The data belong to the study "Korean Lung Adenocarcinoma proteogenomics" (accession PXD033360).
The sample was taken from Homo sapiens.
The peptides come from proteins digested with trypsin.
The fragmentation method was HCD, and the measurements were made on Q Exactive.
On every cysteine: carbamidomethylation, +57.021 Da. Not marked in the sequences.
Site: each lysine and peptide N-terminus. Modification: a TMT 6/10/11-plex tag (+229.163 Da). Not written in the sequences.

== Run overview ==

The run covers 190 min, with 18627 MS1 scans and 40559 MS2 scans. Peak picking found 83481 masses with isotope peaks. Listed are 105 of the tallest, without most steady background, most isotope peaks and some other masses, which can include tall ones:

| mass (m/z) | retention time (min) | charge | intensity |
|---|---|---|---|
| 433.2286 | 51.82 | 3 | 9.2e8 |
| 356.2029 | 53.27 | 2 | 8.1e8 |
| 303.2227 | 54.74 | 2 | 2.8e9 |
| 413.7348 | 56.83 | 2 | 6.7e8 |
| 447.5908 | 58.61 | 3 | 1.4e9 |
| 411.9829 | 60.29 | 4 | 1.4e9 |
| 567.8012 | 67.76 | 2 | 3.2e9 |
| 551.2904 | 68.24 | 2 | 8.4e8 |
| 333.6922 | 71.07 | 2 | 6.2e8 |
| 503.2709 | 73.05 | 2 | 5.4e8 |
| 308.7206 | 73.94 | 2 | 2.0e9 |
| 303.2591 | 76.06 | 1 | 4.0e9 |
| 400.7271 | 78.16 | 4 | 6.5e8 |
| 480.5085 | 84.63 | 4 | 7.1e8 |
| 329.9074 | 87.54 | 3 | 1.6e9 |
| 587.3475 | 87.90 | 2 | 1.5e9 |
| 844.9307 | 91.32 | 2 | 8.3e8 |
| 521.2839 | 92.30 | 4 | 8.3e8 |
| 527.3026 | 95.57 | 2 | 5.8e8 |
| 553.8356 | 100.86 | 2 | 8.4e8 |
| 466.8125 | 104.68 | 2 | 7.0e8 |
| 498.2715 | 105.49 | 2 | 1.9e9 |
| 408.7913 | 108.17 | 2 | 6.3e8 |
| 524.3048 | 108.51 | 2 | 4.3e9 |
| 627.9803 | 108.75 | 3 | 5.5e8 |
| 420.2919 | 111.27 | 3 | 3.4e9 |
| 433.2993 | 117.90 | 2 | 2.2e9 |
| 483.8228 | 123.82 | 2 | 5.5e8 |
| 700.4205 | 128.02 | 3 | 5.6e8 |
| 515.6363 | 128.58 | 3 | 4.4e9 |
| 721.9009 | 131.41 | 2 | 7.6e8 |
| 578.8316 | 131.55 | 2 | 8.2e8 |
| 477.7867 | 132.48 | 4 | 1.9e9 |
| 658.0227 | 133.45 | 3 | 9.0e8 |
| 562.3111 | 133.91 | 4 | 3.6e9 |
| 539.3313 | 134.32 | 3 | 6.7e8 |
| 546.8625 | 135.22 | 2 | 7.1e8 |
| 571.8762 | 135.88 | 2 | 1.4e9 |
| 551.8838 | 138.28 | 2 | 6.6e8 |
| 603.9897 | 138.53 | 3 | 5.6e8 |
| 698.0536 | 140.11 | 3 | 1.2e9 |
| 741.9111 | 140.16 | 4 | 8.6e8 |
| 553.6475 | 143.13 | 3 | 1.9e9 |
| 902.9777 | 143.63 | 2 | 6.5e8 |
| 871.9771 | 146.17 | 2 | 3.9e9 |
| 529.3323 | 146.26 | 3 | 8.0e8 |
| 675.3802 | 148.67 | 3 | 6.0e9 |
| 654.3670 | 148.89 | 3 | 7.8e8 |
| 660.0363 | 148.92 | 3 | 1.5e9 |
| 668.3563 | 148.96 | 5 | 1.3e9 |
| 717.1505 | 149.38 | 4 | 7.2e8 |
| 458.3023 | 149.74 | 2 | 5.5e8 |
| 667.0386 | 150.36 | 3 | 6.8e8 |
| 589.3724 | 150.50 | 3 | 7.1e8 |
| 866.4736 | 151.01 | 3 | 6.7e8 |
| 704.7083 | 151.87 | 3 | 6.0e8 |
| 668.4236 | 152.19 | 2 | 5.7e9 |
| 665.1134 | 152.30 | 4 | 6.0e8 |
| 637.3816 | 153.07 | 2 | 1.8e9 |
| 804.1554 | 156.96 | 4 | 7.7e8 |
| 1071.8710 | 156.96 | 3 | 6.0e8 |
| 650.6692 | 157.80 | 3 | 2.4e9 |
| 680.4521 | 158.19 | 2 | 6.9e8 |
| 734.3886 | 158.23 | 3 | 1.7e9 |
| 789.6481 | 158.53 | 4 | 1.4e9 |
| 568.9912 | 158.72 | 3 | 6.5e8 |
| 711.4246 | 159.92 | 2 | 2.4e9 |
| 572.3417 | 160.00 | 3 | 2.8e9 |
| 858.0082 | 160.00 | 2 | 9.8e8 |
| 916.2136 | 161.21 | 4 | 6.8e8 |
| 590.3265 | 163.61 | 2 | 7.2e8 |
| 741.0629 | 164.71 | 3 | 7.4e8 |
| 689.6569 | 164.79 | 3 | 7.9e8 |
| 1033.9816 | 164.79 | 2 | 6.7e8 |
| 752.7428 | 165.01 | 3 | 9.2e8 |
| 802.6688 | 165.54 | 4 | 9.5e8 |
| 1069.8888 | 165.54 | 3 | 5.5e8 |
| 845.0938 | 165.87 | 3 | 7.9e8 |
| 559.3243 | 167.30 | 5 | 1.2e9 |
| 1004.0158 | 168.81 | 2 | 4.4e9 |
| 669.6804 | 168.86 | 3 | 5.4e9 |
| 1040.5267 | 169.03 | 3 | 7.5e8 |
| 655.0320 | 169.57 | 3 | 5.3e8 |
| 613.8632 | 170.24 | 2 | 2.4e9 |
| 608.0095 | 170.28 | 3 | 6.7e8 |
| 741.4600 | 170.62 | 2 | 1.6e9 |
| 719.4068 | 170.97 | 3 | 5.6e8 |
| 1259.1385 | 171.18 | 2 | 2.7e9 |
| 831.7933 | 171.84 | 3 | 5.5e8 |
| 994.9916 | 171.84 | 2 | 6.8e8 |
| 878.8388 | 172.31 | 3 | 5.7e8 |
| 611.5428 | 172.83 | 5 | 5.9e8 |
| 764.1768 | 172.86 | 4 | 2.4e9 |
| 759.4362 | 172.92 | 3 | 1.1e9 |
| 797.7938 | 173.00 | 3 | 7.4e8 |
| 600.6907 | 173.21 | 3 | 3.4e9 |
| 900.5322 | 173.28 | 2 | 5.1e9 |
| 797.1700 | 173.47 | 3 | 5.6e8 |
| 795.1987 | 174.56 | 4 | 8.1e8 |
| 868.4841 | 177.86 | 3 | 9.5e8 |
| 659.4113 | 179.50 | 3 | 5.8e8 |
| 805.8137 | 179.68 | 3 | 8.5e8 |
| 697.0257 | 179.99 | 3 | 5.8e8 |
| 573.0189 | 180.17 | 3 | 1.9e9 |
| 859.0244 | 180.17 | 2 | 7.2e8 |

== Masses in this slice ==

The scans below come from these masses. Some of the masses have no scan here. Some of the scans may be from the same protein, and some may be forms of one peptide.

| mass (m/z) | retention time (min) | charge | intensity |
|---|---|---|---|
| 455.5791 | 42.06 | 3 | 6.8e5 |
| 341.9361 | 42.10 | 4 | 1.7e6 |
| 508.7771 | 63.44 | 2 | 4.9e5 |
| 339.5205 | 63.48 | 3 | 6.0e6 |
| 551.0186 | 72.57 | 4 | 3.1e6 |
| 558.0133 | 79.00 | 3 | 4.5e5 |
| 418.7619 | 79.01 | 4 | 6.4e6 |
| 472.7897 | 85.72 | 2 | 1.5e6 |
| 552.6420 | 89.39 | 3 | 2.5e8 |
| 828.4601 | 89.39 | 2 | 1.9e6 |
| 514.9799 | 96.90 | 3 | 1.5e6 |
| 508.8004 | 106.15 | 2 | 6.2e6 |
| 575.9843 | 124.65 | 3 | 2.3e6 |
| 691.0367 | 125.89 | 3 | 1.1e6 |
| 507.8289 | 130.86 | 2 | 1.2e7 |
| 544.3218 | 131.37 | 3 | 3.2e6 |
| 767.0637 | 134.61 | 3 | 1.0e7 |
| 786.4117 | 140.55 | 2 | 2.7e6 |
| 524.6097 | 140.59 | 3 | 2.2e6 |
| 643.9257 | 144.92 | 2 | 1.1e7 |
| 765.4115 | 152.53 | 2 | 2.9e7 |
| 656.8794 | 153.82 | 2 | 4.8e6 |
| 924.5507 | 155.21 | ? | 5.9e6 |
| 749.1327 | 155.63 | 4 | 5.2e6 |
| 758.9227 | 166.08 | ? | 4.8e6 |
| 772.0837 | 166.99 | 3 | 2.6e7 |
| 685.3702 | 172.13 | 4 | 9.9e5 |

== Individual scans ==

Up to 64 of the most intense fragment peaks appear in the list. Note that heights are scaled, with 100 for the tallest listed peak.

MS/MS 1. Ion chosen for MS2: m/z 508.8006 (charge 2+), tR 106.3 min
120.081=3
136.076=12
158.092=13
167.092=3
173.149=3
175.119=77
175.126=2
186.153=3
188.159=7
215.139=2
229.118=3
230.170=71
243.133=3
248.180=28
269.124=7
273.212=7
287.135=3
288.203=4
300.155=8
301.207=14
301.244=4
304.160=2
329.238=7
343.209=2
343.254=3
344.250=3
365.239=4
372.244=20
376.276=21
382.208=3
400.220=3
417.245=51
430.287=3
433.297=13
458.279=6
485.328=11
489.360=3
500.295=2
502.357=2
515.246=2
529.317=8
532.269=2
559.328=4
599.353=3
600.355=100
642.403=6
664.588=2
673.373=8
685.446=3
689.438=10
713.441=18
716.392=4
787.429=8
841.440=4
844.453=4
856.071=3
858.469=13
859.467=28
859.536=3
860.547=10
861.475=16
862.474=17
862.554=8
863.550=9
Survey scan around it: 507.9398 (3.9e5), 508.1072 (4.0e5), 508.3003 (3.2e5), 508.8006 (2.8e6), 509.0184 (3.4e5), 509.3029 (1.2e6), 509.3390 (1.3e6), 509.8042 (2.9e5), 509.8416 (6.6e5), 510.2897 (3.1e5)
Peak annotations: 175.119 is y1 +R, 304.160 is y2 +E, 417.245 is y3 +L, 532.269 is y4 +D, 716.392 is y6 +AL, 301.207 is b1 +A, 372.244 is b2 +A, 485.328 is b3 +L, 600.355 is b4 +D, 713.441 is b5 +L, 158.092 is y1-NH3, 287.135 is y2-NH3, 400.220 is y3-NH3, 515.246 is y4-NH3, 273.212 is a1, 344.250 is a2, 685.446 is a5, 215.139 is int. LE-CO, 229.118 is int. LD, 243.133 is int. LE, 300.155 is int. ALD, 230.170 is cleaved tag
Peptide call: AALDLER, probability 0.99

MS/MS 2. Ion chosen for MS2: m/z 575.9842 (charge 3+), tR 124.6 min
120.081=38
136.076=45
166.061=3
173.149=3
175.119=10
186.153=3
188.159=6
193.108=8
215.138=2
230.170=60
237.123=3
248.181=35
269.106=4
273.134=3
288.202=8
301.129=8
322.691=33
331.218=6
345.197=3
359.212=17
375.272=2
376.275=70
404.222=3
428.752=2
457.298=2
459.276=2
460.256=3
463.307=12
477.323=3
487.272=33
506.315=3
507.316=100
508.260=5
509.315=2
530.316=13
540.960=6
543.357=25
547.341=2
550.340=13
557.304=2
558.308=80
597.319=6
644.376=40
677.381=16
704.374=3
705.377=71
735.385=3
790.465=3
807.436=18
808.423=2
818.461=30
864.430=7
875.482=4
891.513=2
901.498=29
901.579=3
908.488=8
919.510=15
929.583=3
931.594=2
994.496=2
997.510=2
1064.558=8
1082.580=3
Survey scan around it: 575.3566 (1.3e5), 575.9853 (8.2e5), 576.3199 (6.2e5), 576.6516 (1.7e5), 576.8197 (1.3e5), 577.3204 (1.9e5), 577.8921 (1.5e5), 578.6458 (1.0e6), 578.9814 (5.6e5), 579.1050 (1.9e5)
Peak annotations: 376.275 is y1 +K, 507.316 is y2 +M, 644.376 is y3 +H, 322.691 is y3++, 807.436 is y4 +Y, 404.222 is y4++, 908.488 is y5 +T, 359.212 is b1 +E, 487.272 is b2 +Q, 558.308 is b3 +A, 705.377 is b4 +F, 818.461 is b5 +L, 919.510 is b6 +T, 1082.580 is b7 +Y, 901.498 is b6-H2O, 1064.558 is b7-H2O, 331.218 is a1, 459.276 is a2, 530.316 is a3, 677.381 is a4, 790.465 is a5, 891.513 is a6, 215.138 is int. LT, 269.106 is int. HM, 273.134 is int. YH-CO, 301.129 is int. YH, 460.256 is int. QAFL, 120.081 is F immonium, 136.076 is Y immonium, 230.170 is cleaved tag
Peptide call: EQAFLTYHMK, probability 0.99

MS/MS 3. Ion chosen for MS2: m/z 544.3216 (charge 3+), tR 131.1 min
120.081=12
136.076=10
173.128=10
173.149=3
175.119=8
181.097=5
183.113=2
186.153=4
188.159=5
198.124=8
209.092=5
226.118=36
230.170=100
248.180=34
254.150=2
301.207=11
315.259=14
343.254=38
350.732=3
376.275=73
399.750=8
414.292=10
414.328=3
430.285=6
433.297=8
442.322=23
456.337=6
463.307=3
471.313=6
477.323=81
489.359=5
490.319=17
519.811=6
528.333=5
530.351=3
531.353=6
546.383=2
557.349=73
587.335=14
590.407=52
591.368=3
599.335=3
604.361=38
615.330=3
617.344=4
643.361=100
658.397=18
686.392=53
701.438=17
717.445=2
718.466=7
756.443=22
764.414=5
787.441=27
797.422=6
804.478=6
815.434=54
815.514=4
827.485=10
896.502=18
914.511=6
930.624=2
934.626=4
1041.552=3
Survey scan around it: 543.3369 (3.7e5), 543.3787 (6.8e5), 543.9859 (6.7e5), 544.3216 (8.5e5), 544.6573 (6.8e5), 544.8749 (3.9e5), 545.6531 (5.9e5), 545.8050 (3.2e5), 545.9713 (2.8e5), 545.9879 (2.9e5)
Peak annotations: 376.275 is y1 +K, 490.319 is y2 +N, 604.361 is y3 +N, 717.445 is y4 +I, 804.478 is y5 +S, 301.207 is b1 +A, 414.292 is b2 +L, 471.313 is b3 +G, 528.333 is b4 +G, 643.361 is b5 +D, 756.443 is b6 +L, 827.485 is b7 +A, 914.511 is b8 +S, 587.335 is y3-NH3, 896.502 is b8-H2O, 230.170 is cleaved tag
Peptide call: ALGGDLASINNK, probability 0.99

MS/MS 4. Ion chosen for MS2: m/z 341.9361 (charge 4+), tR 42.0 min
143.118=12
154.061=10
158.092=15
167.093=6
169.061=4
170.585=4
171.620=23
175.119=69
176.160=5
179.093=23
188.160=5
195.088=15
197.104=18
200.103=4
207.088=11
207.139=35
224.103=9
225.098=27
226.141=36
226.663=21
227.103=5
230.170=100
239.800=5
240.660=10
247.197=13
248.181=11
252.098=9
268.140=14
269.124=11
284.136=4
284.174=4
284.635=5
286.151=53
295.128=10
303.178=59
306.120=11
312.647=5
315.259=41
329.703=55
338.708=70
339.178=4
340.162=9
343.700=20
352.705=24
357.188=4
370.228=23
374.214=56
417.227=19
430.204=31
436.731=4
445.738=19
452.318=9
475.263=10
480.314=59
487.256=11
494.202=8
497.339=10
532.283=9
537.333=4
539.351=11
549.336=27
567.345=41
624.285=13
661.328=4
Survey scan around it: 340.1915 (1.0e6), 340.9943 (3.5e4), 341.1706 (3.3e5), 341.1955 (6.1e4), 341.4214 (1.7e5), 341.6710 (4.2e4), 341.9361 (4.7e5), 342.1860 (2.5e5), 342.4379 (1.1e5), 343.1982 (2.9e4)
Peak annotations: 175.119 is y1 +R, 303.178 is y2 +Q, 374.214 is y3 +A, 475.263 is y4 +T, 532.283 is y5 +G, 661.328 is y6 +E, 480.314 is b2 +IH, 240.660 is b2++, 567.345 is b3 +S, 284.174 is b3++, 352.705 is b4++ +H, 417.227 is b5++ +E, 445.738 is b6++ +G, 158.092 is y1-NH3, 286.151 is y2-NH3, 357.188 is y3-NH3, 549.336 is b3-H2O, 343.700 is b4-H2O++, 436.731 is b6-H2O++, 487.256 is b7-H2O++, 315.259 is a1, 452.318 is a2, 539.351 is a3, 197.104 is int. HS-CO, 200.103 is int. AQ, 207.088 is int. HS-H2O, 225.098 is int. HS, 230.170 is cleaved tag
Peptide call: IHSHEGTAQR, probability 0.99

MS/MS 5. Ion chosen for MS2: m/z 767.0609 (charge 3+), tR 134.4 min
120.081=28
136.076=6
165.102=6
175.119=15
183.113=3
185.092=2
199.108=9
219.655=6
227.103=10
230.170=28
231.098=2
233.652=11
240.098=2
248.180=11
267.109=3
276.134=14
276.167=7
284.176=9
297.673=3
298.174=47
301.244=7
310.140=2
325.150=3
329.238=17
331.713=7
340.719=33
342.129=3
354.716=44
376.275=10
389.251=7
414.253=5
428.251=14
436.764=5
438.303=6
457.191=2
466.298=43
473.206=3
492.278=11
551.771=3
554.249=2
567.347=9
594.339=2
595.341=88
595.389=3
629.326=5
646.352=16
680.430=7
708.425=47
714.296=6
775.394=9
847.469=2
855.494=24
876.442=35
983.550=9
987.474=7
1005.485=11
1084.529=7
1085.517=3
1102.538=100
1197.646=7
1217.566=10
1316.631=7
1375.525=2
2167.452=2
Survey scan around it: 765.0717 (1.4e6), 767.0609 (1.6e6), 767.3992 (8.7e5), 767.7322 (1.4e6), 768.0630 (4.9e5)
Peak annotations: 175.119 is y1 +R, 276.167 is y2 +T, 389.251 is y3 +I, 646.352 is y5 +QE, 775.394 is y6 +E, 876.442 is y7 +T, 1005.485 is y8 +E, 1102.538 is y9 +P, 551.771 is y9++, 1217.566 is y10 +D, 1316.631 is y11 +V, 329.238 is b1 +V, 466.298 is b2 +H, 233.652 is b2++, 595.341 is b3 +E, 298.174 is b3++, 708.425 is b4 +I, 354.716 is b4++, 855.494 is b5 +F, 428.251 is b5++, 983.550 is b6 +Q, 492.278 is b6++, 1197.646 is b8 +VD, 629.326 is y5-NH3, 987.474 is y8-H2O, 1084.529 is y9-H2O, 1085.517 is y9-NH3, 301.244 is a1, 438.303 is a2, 567.347 is a3, 680.430 is a4, 199.108 is int. PE-CO, 227.103 is int. PE, 231.098 is int. ET, 267.109 is int. HE, 276.134 is int. FQ, 342.129 is int. DPE, 457.191 is int. PETE, 714.296 is int. PETEQE, 120.081 is F immonium, 230.170 is cleaved tag
Peptide call: VHEIFQVDPETEQEITR, probability 0.99

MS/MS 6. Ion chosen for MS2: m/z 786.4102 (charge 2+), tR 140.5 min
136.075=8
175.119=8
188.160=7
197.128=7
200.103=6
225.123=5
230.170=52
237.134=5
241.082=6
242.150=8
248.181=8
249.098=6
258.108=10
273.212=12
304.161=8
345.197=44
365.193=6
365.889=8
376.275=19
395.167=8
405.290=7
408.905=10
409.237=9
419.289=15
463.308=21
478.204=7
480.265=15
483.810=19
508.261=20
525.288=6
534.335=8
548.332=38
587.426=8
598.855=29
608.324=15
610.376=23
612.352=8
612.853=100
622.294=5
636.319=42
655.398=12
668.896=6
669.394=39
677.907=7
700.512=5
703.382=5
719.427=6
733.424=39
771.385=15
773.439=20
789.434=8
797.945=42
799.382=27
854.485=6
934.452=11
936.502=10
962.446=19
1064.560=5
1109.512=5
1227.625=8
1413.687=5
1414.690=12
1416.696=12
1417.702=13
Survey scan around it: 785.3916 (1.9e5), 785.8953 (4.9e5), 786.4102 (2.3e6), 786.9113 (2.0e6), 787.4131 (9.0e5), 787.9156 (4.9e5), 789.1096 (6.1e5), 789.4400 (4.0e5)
Peak annotations: 376.275 is y1 +K, 463.308 is y2 +S, 610.376 is y3 +F, 773.439 is y4 +Y, 936.502 is y5 +Y, 1064.560 is y6 +Q, 1227.625 is y7 +Y, 345.197 is b1 +D, 508.261 is b2 +Y, 636.319 is b3 +Q, 799.382 is b4 +Y, 962.446 is b5 +Y, 1109.512 is b6 +F, 480.265 is a2, 608.324 is a3, 771.385 is a4, 934.452 is a5, 136.075 is Y immonium, 230.170 is cleaved tag
Peptide call: DYQYYFSK, probability 0.99

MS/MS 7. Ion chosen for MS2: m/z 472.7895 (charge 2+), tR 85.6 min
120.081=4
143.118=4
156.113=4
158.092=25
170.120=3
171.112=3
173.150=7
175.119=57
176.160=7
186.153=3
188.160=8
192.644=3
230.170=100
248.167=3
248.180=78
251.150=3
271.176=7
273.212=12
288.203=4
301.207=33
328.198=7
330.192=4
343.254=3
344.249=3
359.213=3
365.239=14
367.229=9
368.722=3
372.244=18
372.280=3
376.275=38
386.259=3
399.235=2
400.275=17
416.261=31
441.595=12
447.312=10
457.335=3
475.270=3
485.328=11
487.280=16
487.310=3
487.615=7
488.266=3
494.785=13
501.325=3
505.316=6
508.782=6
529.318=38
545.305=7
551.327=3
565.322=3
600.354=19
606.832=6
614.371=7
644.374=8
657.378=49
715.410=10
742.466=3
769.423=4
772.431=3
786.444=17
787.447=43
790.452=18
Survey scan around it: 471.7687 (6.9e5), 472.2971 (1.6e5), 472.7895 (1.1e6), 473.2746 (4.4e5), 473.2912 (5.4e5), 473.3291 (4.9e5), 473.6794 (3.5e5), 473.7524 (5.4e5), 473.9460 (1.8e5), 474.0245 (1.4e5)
Peak annotations: 175.119 is y1 +R, 288.203 is y2 +L, 416.261 is y4 +AG, 545.305 is y5 +E, 644.374 is y6 +V, 301.207 is b1 +A, 400.275 is b2 +V, 529.318 is b3 +E, 600.354 is b4 +A, 657.378 is b5 +G, 158.092 is y1-NH3, 271.176 is y2-NH3, 328.198 is y3-NH3, 399.235 is y4-NH3, 273.212 is a1, 372.280 is a2, 501.325 is a3, 230.170 is cleaved tag
Peptide call: AVEAGLR, probability 0.99

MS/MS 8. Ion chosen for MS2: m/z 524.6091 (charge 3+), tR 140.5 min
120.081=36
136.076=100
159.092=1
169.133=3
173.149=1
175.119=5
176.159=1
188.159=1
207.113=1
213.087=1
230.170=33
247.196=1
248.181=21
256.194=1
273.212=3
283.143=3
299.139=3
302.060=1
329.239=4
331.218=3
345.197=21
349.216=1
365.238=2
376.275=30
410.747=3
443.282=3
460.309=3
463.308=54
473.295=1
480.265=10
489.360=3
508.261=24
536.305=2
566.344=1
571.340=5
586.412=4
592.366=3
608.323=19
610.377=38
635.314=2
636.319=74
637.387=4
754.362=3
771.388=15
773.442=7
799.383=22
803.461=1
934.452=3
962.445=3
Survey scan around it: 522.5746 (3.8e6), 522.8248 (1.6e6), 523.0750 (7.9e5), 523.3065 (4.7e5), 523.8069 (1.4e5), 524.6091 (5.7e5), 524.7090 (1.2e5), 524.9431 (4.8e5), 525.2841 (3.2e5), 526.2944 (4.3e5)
The same neutral mass as scan 6, at another charge and at about the same time. Recurring here: scan 6's b2, b3, b4, b5, y1, y2, y3 and y4.
Peak annotations: 376.275 is y1 +K, 463.308 is y2 +S, 610.377 is y3 +F, 773.442 is y4 +Y, 345.197 is b1 +D, 508.261 is b2 +Y, 636.319 is b3 +Q, 799.383 is b4 +Y, 962.445 is b5 +Y, 592.366 is y3-H2O, 480.265 is a2, 608.323 is a3, 771.388 is a4, 934.452 is a5, 120.081 is F immonium, 136.076 is Y immonium, 230.170 is cleaved tag
Peptide call: DYQYYFSK, probability 0.99

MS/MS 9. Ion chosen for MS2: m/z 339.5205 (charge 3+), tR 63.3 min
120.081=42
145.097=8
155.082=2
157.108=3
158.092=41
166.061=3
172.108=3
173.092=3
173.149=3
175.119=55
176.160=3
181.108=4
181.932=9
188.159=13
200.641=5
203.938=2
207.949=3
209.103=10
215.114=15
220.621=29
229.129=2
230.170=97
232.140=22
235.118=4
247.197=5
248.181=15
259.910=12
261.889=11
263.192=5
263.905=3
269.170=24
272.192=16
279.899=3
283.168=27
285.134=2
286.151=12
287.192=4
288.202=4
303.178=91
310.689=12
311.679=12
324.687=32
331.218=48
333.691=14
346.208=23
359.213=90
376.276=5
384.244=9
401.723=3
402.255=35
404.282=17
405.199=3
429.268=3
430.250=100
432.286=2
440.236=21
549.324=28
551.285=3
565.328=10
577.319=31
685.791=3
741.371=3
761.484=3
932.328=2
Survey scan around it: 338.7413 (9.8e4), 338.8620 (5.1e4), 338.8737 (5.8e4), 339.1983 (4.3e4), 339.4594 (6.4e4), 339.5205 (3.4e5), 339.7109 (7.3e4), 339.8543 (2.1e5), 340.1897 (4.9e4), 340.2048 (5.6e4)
Peak annotations: 175.119 is y1 +R, 232.140 is y2 +G, 303.178 is y3 +A, 440.236 is y4 +H, 220.621 is y4++, 359.213 is b1 +E, 430.250 is b2 +A, 577.319 is b3 +F, 157.108 is y1-H2O, 158.092 is y1-NH3, 215.114 is y2-NH3, 286.151 is y3-NH3, 331.218 is a1, 402.255 is a2, 549.324 is a3, 181.108 is int. HA-CO, 209.103 is int. HA, 285.134 is int. FH, 120.081 is F immonium, 230.170 is cleaved tag
Peptide call: EAFHAGR, probability 0.99

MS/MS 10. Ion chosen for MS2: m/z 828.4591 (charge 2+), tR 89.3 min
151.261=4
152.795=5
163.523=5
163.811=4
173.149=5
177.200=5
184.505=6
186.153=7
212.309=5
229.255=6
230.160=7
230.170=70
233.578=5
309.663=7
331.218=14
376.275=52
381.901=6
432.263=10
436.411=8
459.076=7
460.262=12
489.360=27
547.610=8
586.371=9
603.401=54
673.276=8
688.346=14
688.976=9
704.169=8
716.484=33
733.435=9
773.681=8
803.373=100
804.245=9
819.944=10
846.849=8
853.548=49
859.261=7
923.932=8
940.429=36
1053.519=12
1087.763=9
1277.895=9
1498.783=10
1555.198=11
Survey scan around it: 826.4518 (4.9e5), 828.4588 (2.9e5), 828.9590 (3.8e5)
Peak annotations: 376.275 is y1 +K, 489.360 is y2 +L, 603.401 is y3 +N, 716.484 is y4 +I, 853.548 is y5 +H, 331.218 is b1 +T, 460.262 is b2 +E, 688.346 is b4 +NN, 803.373 is b5 +D, 940.429 is b6 +H, 1053.519 is b7 +I, 586.371 is y3-NH3, 432.263 is a2, 819.944 is prec-NH3++, 230.170 is cleaved tag
Peptide call: TENNDHINLK, probability 0.99

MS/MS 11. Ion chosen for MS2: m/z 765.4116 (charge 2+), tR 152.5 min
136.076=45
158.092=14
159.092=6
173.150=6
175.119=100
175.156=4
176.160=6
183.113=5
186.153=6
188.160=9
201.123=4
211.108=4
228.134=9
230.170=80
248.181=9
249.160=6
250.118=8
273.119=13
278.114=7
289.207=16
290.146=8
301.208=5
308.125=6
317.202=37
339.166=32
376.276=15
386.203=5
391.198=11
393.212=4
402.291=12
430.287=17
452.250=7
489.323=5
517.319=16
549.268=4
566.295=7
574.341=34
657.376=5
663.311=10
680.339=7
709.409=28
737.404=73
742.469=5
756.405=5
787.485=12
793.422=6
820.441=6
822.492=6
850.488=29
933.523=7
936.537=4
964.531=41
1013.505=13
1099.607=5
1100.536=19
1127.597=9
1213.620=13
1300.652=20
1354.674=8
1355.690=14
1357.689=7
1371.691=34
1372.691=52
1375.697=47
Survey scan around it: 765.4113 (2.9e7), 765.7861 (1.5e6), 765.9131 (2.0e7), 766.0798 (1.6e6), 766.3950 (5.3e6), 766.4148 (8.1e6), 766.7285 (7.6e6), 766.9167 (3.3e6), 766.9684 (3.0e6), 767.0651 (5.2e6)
Peak annotations: 175.119 is y1 +R, 290.146 is y2 +D, 566.295 is y4 +YL, 680.339 is y5 +N, 793.422 is y6 +I, 1013.505 is y8 +GY, 1100.536 is y9 +S, 1213.620 is y10 +L, 317.202 is b1 +S, 430.287 is b2 +L, 517.319 is b3 +S, 574.341 is b4 +G, 737.404 is b5 +Y, 850.488 is b6 +I, 964.531 is b7 +N, 1127.597 is b8 +Y, 158.092 is y1-NH3, 273.119 is y2-NH3, 386.203 is y3-NH3, 549.268 is y4-NH3, 663.311 is y5-NH3, 289.207 is a1, 402.291 is a2, 489.323 is a3, 709.409 is a5, 822.492 is a6, 936.537 is a7, 1099.607 is a8, 756.405 is prec-H2O++, 183.113 is int. LS-H2O, 201.123 is int. LS, 228.134 is int. IN, 250.118 is int. NY-CO, 278.114 is int. NY, 308.125 is int. SGY, 391.198 is int. YIN, 136.076 is Y immonium, 230.170 is cleaved tag
Peptide call: SLSGYINYLDR, probability 0.99

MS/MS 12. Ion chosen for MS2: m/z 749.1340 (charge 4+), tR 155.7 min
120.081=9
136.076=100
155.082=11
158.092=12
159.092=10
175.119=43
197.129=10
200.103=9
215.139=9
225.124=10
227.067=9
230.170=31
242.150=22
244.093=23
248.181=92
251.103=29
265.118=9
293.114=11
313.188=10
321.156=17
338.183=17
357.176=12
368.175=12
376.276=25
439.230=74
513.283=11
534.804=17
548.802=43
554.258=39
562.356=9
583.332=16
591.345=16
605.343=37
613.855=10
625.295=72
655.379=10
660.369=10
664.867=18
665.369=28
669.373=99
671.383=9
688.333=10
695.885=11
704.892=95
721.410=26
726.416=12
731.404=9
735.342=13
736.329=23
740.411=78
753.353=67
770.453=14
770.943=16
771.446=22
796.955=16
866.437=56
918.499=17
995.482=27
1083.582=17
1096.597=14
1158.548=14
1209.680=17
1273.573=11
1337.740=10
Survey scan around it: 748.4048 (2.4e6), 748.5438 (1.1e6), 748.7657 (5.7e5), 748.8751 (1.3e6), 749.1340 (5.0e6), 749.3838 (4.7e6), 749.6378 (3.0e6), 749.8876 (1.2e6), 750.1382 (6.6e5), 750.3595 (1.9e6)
Peak annotations: 175.119 is y1 +R, 338.183 is y2 +Y, 439.230 is y3 +T, 554.258 is y4 +D, 625.295 is y5 +A, 753.353 is y6 +Q, 866.437 is y7 +L, 995.482 is y8 +E, 1158.548 is y9 +Y, 1273.573 is y10 +D, 513.283 is b8++, 1096.597 is b9 +A, 548.802 is b9++, 1209.680 is b10 +L, 605.343 is b10++, 1337.740 is b11 +Q, 669.373 is b11++, 704.892 is b12++ +A, 740.411 is b13++ +A, 796.955 is b14++ +L, 918.499 is b16++ +QD, 158.092 is y1-NH3, 321.156 is y2-NH3, 735.342 is y6-H2O, 736.329 is y6-NH3, 368.175 is y6-H2O++, 660.369 is b11-H2O++, 695.885 is b12-H2O++, 731.404 is b13-H2O++, 200.103 is int. QA, 242.150 is int. LQ, 244.093 is int. QD, 265.118 is int. TY, 293.114 is int. YE, 313.188 is int. QAL, 357.176 is int. LQD, 136.076 is Y immonium, 230.170 is cleaved tag
Peptide call: ATASHLSQALQAALQDYELQADTYR, probability 0.99

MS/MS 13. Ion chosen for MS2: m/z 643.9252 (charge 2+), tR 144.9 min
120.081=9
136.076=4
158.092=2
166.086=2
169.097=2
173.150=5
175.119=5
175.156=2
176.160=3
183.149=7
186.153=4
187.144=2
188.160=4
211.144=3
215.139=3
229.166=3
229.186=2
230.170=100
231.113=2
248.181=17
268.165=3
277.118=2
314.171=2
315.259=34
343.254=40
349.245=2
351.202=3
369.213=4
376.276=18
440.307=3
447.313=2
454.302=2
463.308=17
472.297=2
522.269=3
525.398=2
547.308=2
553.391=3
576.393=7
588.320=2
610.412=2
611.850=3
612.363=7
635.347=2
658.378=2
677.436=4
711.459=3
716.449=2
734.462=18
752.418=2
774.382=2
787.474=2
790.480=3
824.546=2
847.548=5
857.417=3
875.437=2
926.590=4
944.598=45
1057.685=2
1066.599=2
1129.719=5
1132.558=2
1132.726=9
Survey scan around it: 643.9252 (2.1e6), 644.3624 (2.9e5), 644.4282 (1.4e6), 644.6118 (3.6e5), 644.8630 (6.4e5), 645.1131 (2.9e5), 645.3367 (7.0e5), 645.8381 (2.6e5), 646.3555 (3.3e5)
Peak annotations: 376.276 is y1 +K, 463.308 is y2 +S, 576.393 is y3 +L, 677.436 is y4 +T, 734.462 is y5 +G, 847.548 is y6 +L, 944.598 is y7 +P, 343.254 is b1 +L, 440.307 is b2 +P, 553.391 is b3 +L, 610.412 is b4 +G, 711.459 is b5 +T, 824.546 is b6 +L, 716.449 is y5-H2O, 926.590 is y7-H2O, 315.259 is a1, 525.398 is a3, 183.149 is int. PL-CO, 187.144 is int. TL-CO, 211.144 is int. PL, 215.139 is int. TL, 268.165 is int. PLG, 369.213 is int. PLGT, 230.170 is cleaved tag
Peptide call: LPLGTLSK, probability 0.99

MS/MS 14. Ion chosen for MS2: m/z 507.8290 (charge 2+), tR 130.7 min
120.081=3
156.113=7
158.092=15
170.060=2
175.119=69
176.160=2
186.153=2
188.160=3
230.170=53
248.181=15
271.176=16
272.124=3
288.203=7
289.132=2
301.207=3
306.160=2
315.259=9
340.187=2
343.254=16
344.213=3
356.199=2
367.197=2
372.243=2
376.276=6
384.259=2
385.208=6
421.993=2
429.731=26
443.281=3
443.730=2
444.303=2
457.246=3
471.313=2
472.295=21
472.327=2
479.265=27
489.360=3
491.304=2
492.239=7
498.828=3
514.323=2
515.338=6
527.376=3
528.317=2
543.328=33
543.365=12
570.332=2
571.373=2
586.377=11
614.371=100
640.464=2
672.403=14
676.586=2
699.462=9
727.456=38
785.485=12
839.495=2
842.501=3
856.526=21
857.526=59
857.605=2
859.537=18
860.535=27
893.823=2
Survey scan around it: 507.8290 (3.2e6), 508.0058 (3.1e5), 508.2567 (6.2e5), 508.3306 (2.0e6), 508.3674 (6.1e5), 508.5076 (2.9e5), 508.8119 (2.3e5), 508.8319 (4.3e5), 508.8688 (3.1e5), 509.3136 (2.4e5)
Peak annotations: 175.119 is y1 +R, 288.203 is y2 +L, 472.327 is y4 +AI, 543.365 is y5 +A, 672.403 is y6 +E, 343.254 is b1 +L, 472.295 is b2 +E, 614.371 is b4 +AA, 727.456 is b5 +I, 158.092 is y1-NH3, 271.176 is y2-NH3, 384.259 is y3-NH3, 315.259 is a1, 444.303 is a2, 515.338 is a3, 586.377 is a4, 699.462 is a5, 498.828 is prec-H2O++, 272.124 is int. EAA, 385.208 is int. EAAI, 230.170 is cleaved tag
Peptide call: LEAAILR, probability 0.98

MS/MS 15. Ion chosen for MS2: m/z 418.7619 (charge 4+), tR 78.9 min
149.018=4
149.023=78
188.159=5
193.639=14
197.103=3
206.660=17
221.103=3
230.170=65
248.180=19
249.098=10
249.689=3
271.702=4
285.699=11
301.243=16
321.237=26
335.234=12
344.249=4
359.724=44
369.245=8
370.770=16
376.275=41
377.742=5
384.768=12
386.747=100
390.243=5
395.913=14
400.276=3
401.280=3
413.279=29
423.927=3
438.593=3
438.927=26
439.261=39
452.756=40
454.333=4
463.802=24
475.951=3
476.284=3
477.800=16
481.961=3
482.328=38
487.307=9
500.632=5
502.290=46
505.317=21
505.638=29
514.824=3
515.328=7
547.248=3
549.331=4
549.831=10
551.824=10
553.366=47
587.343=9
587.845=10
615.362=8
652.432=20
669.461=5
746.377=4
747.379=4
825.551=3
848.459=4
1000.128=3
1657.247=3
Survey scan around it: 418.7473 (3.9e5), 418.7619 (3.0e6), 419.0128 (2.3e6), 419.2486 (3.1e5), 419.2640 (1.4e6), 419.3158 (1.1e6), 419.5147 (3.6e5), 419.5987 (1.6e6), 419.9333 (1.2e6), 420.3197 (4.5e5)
Peak annotations: 376.275 is y1 +K, 505.317 is y2 +E, 359.724 is y4++ +GR, 452.756 is y6++ +GE, 502.290 is y7++ +V, 551.824 is y8++ +V, 587.343 is y9++ +A, 193.639 is b1++ +R, 285.699 is b3++ +IA, 669.461 is b4 +V, 335.234 is b4++, 384.768 is b5++ +V, 825.551 is b6 +G, 413.279 is b6++, 477.800 is b7++ +E, 487.307 is y2-H2O, 482.328 is b2-NH3, 553.366 is b3-NH3, 652.432 is b4-NH3, 230.170 is cleaved tag, 587.845 is y9++ M+1
Peptide call: RIAVVGEGREK, probability 0.99

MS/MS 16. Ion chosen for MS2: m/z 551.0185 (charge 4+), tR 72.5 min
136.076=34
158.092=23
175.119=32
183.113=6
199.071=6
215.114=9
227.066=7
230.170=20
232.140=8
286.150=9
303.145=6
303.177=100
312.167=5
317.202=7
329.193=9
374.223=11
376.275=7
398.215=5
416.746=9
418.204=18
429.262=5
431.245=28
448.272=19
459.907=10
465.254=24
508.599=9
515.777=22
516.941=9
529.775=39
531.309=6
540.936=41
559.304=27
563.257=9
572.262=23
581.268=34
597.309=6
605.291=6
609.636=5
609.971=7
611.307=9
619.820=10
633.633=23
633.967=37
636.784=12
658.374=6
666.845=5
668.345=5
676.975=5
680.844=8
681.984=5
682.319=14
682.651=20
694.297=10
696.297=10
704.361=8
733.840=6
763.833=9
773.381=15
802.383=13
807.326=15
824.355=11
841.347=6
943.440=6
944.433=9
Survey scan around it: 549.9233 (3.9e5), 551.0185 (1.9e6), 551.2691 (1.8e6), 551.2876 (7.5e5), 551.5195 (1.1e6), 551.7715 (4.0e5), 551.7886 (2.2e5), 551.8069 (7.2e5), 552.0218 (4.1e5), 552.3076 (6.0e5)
Peak annotations: 175.119 is y1 +R, 232.140 is y2 +G, 303.177 is y3 +A, 418.204 is y4 +D, 581.268 is y5 +Y, 696.297 is y6 +D, 824.355 is y7 +Q, 572.262 is y9++ +YR, 636.784 is y10++ +E, 694.297 is y11++ +D, 317.202 is b1 +S, 374.223 is b2 +G, 431.245 is b3 +G, 559.304 is b4 +Q, 658.374 is b5 +V, 465.254 is b7++ +RD, 529.775 is b8++ +E, 611.307 is b9++ +Y, 459.907 is b10+++ +R, 540.936 is b12+++ +QD, 633.633 is b14+++ +YD, 158.092 is y1-NH3, 215.114 is y2-NH3, 286.150 is y3-NH3, 563.257 is y5-H2O, 807.326 is y7-NH3, 763.833 is y12-NH3++, 680.844 is b10-NH3++, 802.383 is b12-NH3++, 531.309 is a4, 136.076 is Y immonium, 230.170 is cleaved tag, 633.967 is b14+++ M+1
Peptide call: SGGQVRDEYRQDYDAGR, probability 0.99

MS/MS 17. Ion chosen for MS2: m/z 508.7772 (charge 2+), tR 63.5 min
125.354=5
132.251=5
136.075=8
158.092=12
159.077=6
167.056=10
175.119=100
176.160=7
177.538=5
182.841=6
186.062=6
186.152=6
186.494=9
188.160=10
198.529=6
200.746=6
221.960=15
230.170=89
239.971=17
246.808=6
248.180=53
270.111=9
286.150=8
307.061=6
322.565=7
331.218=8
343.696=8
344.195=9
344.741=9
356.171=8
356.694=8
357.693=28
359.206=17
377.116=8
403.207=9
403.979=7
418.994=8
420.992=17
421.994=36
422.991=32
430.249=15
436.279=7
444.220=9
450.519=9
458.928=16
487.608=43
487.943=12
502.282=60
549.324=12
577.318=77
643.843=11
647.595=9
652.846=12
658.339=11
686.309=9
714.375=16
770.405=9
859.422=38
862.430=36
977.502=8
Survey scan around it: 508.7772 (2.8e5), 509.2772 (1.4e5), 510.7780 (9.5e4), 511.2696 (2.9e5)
Same neutral mass as scan 9, at another charge and at about the same time. The peaks in common include scan 9's b1, b2, b3 and y1.
Peak annotations: 175.119 is y1 +R, 658.339 is y6, 359.206 is b1 +E, 430.249 is b2 +A, 577.318 is b3 +F, 714.375 is b4 +H, 357.693 is b4++, 158.092 is y1-NH3, 286.150 is y3-NH3, 331.218 is a1, 549.324 is a3, 356.171 is int. AFH, 230.170 is cleaved tag
Peptide call: EAFHAGR, probability 0.85

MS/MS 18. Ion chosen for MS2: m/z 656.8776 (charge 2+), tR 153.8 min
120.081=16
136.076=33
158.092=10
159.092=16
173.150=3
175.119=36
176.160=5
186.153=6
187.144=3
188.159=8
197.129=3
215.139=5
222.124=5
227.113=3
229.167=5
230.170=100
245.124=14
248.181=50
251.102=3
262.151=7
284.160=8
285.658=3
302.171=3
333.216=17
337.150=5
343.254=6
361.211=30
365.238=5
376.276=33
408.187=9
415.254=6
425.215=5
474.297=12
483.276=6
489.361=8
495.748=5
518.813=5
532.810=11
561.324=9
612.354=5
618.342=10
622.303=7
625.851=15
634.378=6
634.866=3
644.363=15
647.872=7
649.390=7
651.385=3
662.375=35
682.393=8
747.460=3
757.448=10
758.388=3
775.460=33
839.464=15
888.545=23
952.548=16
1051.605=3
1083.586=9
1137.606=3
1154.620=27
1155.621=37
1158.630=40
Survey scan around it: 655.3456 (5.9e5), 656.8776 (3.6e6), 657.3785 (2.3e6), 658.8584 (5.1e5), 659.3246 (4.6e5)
Peak annotations: 175.119 is y1 +R, 262.151 is y2 +S, 425.215 is y3 +Y, 651.385 is y5 +IL, 839.464 is y7 +ST, 952.548 is y8 +L, 361.211 is b1 +M, 474.297 is b2 +L, 561.324 is b3 +S, 662.375 is b4 +T, 775.460 is b5 +I, 888.545 is b6 +L, 1051.605 is b7 +Y, 158.092 is y1-NH3, 245.124 is y2-NH3, 408.187 is y3-NH3, 644.363 is b4-H2O, 757.448 is b5-H2O, 333.216 is a1, 634.378 is a4, 747.460 is a5, 647.872 is prec-H2O++, 284.160 is int. LST-H2O, 302.171 is int. LST, 415.254 is int. LSTI, 136.076 is Y immonium, 230.170 is cleaved tag
Peptide call: MLSTILYSR, probability 0.99

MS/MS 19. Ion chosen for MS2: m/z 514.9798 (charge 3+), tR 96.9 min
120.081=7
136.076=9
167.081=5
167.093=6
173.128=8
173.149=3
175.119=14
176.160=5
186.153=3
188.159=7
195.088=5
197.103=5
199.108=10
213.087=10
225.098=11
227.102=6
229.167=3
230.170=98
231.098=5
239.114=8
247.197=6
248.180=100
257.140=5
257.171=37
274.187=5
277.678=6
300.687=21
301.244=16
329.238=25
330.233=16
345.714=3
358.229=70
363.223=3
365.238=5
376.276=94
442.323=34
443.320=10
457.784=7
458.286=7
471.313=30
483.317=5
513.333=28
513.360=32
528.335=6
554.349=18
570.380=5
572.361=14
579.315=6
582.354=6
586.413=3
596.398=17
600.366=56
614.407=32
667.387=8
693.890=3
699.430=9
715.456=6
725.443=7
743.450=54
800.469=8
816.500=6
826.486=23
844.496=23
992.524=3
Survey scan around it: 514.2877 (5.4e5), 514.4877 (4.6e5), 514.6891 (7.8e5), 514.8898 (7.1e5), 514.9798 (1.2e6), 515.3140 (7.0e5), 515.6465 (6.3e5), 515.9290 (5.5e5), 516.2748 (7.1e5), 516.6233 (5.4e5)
Peak annotations: 376.276 is y1 +K, 513.333 is y2 +H, 257.171 is y2++, 600.366 is y3 +S, 300.687 is y3++, 699.430 is y4 +V, 329.238 is b1 +V, 442.323 is b2 +L, 513.360 is b3 +A, 614.407 is b4 +T, 743.450 is b5 +E, 844.496 is b6 +T, 582.354 is y3-H2O, 596.398 is b4-H2O, 725.443 is b5-H2O, 826.486 is b6-H2O, 301.244 is a1, 586.413 is a4, 715.456 is a5, 816.500 is a6, 197.103 is int. SH-CO, 213.087 is int. TE-H2O, 225.098 is int. SH, 231.098 is int. TE, 230.170 is cleaved tag
Peptide call: VLATETVSHK, probability 0.99

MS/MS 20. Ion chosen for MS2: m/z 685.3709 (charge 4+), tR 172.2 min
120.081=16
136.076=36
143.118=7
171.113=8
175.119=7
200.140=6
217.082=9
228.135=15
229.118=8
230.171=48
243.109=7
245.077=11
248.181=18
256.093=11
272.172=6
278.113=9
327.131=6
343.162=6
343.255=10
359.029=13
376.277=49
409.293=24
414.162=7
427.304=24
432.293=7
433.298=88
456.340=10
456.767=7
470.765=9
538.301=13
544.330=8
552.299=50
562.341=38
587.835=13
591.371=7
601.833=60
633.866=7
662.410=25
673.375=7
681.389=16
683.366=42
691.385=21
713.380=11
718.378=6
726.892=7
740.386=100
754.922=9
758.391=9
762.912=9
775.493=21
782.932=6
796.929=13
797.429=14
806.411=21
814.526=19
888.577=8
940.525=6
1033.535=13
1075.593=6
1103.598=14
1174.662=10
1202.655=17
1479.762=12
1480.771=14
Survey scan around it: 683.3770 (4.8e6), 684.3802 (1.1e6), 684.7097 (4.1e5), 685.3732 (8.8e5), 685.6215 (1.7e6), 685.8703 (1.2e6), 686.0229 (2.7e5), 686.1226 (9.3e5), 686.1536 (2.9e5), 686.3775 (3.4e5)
Peak annotations: 376.277 is y1 +K, 433.298 is y2 +G, 562.341 is y3 +E, 691.385 is y4 +E, 806.411 is y5 +D, 1033.535 is y8 +GGL, 940.525 is b5, 470.765 is b5++, 1103.598 is b6 +Y, 552.299 is b6++, 1202.655 is b7 +V, 601.833 is b7++, 683.366 is b8++ +Y, 1479.762 is b9 +N, 740.386 is b9++, 796.929 is b10++ +I, 544.330 is y3-H2O, 673.375 is y4-H2O, 1075.593 is a6, 1174.662 is a7, 143.118 is int. IG-CO, 171.113 is int. IG, 200.140 is int. NI-CO, 217.082 is int. DE-CO, 228.135 is int. NI, 229.118 is int. LD, 245.077 is int. DE, 278.113 is int. YN, 343.162 is int. GGLD, 120.081 is F immonium, 136.076 is Y immonium, 230.171 is cleaved tag, 797.429 is b10++ M+1, 1480.771 is b9 M+1
Peptide call: RFFPYYVYNIIGGLDEEGK, probability 0.99

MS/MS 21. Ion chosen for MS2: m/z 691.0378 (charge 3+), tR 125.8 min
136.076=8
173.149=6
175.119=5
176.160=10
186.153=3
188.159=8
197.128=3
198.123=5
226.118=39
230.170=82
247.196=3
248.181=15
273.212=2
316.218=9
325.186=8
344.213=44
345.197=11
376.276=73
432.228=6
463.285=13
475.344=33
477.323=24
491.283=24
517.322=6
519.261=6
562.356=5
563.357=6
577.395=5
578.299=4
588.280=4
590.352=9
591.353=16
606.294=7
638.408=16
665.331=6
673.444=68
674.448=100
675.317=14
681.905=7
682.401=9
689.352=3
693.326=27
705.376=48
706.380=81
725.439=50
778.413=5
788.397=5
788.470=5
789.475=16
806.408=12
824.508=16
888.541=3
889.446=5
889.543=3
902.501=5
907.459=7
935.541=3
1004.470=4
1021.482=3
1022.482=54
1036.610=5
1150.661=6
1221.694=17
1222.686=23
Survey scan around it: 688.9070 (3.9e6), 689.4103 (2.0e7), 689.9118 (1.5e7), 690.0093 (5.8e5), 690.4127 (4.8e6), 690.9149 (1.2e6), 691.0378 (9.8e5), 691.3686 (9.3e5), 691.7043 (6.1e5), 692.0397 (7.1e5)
Peak annotations: 376.276 is y1 +K, 475.344 is y2 +V, 638.408 is y3 +Y, 725.439 is y4 +S, 824.508 is y5 +V, 345.197 is b1 +D, 432.228 is b2 +S, 519.261 is b3 +S, 606.294 is b4 +S, 693.326 is b5 +S, 806.408 is b6 +L, 907.459 is b7 +T, 1022.482 is b8 +D, 935.541 is y6-NH3, 588.280 is b4-H2O, 675.317 is b5-H2O, 788.397 is b6-H2O, 889.446 is b7-H2O, 1004.470 is b8-H2O, 578.299 is a4, 665.331 is a5, 778.413 is a6, 325.186 is int. PQV, 136.076 is Y immonium, 230.170 is cleaved tag
Peptide call: DSSSSLTDPQVSYVK, probability 0.99

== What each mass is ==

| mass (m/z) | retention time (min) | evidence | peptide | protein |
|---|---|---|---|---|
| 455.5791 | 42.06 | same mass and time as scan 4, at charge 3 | IHSHEGTAQR | EVPL |
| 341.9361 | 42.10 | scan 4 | IHSHEGTAQR | EVPL |
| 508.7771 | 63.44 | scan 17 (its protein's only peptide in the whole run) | EAFHAGR | ALDH3B1 (rests on one peptide) |
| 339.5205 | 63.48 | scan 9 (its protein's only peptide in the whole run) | EAFHAGR | ALDH3B1 (rests on one peptide) |
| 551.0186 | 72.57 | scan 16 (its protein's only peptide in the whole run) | SGGQVRDEYRQDYDAGR | NCBP2 (rests on one peptide) |
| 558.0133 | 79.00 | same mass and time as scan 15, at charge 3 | RIAVVGEGREK | WDR1 |
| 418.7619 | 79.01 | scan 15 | RIAVVGEGREK | WDR1 |
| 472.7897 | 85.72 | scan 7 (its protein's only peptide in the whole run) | AVEAGLR | IREB2 (rests on one peptide) |
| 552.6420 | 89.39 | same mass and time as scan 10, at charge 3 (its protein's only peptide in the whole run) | TENNDHINLK | SUMO2 (rests on one peptide) |
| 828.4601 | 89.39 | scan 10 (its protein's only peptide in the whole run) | TENNDHINLK | SUMO2 (rests on one peptide) |
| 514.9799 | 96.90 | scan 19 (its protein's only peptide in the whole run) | VLATETVSHK | RLIG1 (rests on one peptide) |
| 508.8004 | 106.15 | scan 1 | AALDLER | EVPL |
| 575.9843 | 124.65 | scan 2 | EQAFLTYHMK | MRC1 |
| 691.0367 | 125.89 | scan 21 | DSSSSLTDPQVSYVK | FARP2 |
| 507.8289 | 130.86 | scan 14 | LEAAILR | EVPL |
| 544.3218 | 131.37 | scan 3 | ALGGDLASINNK | MRC1 |
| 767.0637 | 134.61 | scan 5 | VHEIFQVDPETEQEITR | EVPL |
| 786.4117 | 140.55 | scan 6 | DYQYYFSK | MRC1 |
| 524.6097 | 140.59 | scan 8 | DYQYYFSK | MRC1 |
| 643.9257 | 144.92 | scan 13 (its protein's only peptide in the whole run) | LPLGTLSK | RNMT (rests on one peptide) |
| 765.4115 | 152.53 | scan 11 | SLSGYINYLDR | WDR1 |
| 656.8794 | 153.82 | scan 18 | MLSTILYSR | PSMB1 |
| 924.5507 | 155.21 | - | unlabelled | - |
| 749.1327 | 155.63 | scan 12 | ATASHLSQALQAALQDYELQADTYR | EVPL |
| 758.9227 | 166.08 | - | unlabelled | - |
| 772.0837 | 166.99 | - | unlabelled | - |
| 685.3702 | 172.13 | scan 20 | RFFPYYVYNIIGGLDEEGK | PSMB1 |

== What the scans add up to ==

- Scans 1, 4, 5, 12 and 14: 5 peptides of Envoplakin (EVPL, Q92817). These scans cover residues 566-575, 633-639, 805-829, 1196-1212 and 1641-1647 of its 2033 residues.
- Scans 2, 3, 6 and 8: 3 peptides of Macrophage mannose receptor 1 (MRC1, P22897). These scans cover residues 682-693, 809-816 and 992-1001 of its 1456 residues.
- Scans 11 and 15: 2 peptides of WD repeat-containing protein 1 (WDR1, O75083). These scans cover residues 116-126 and 296-306 of its 606 residues.
- Scans 18 and 20: 2 peptides of Proteasome subunit beta type-1 (PSMB1, P20618). These scans cover residues 119-146 of its 241 residues.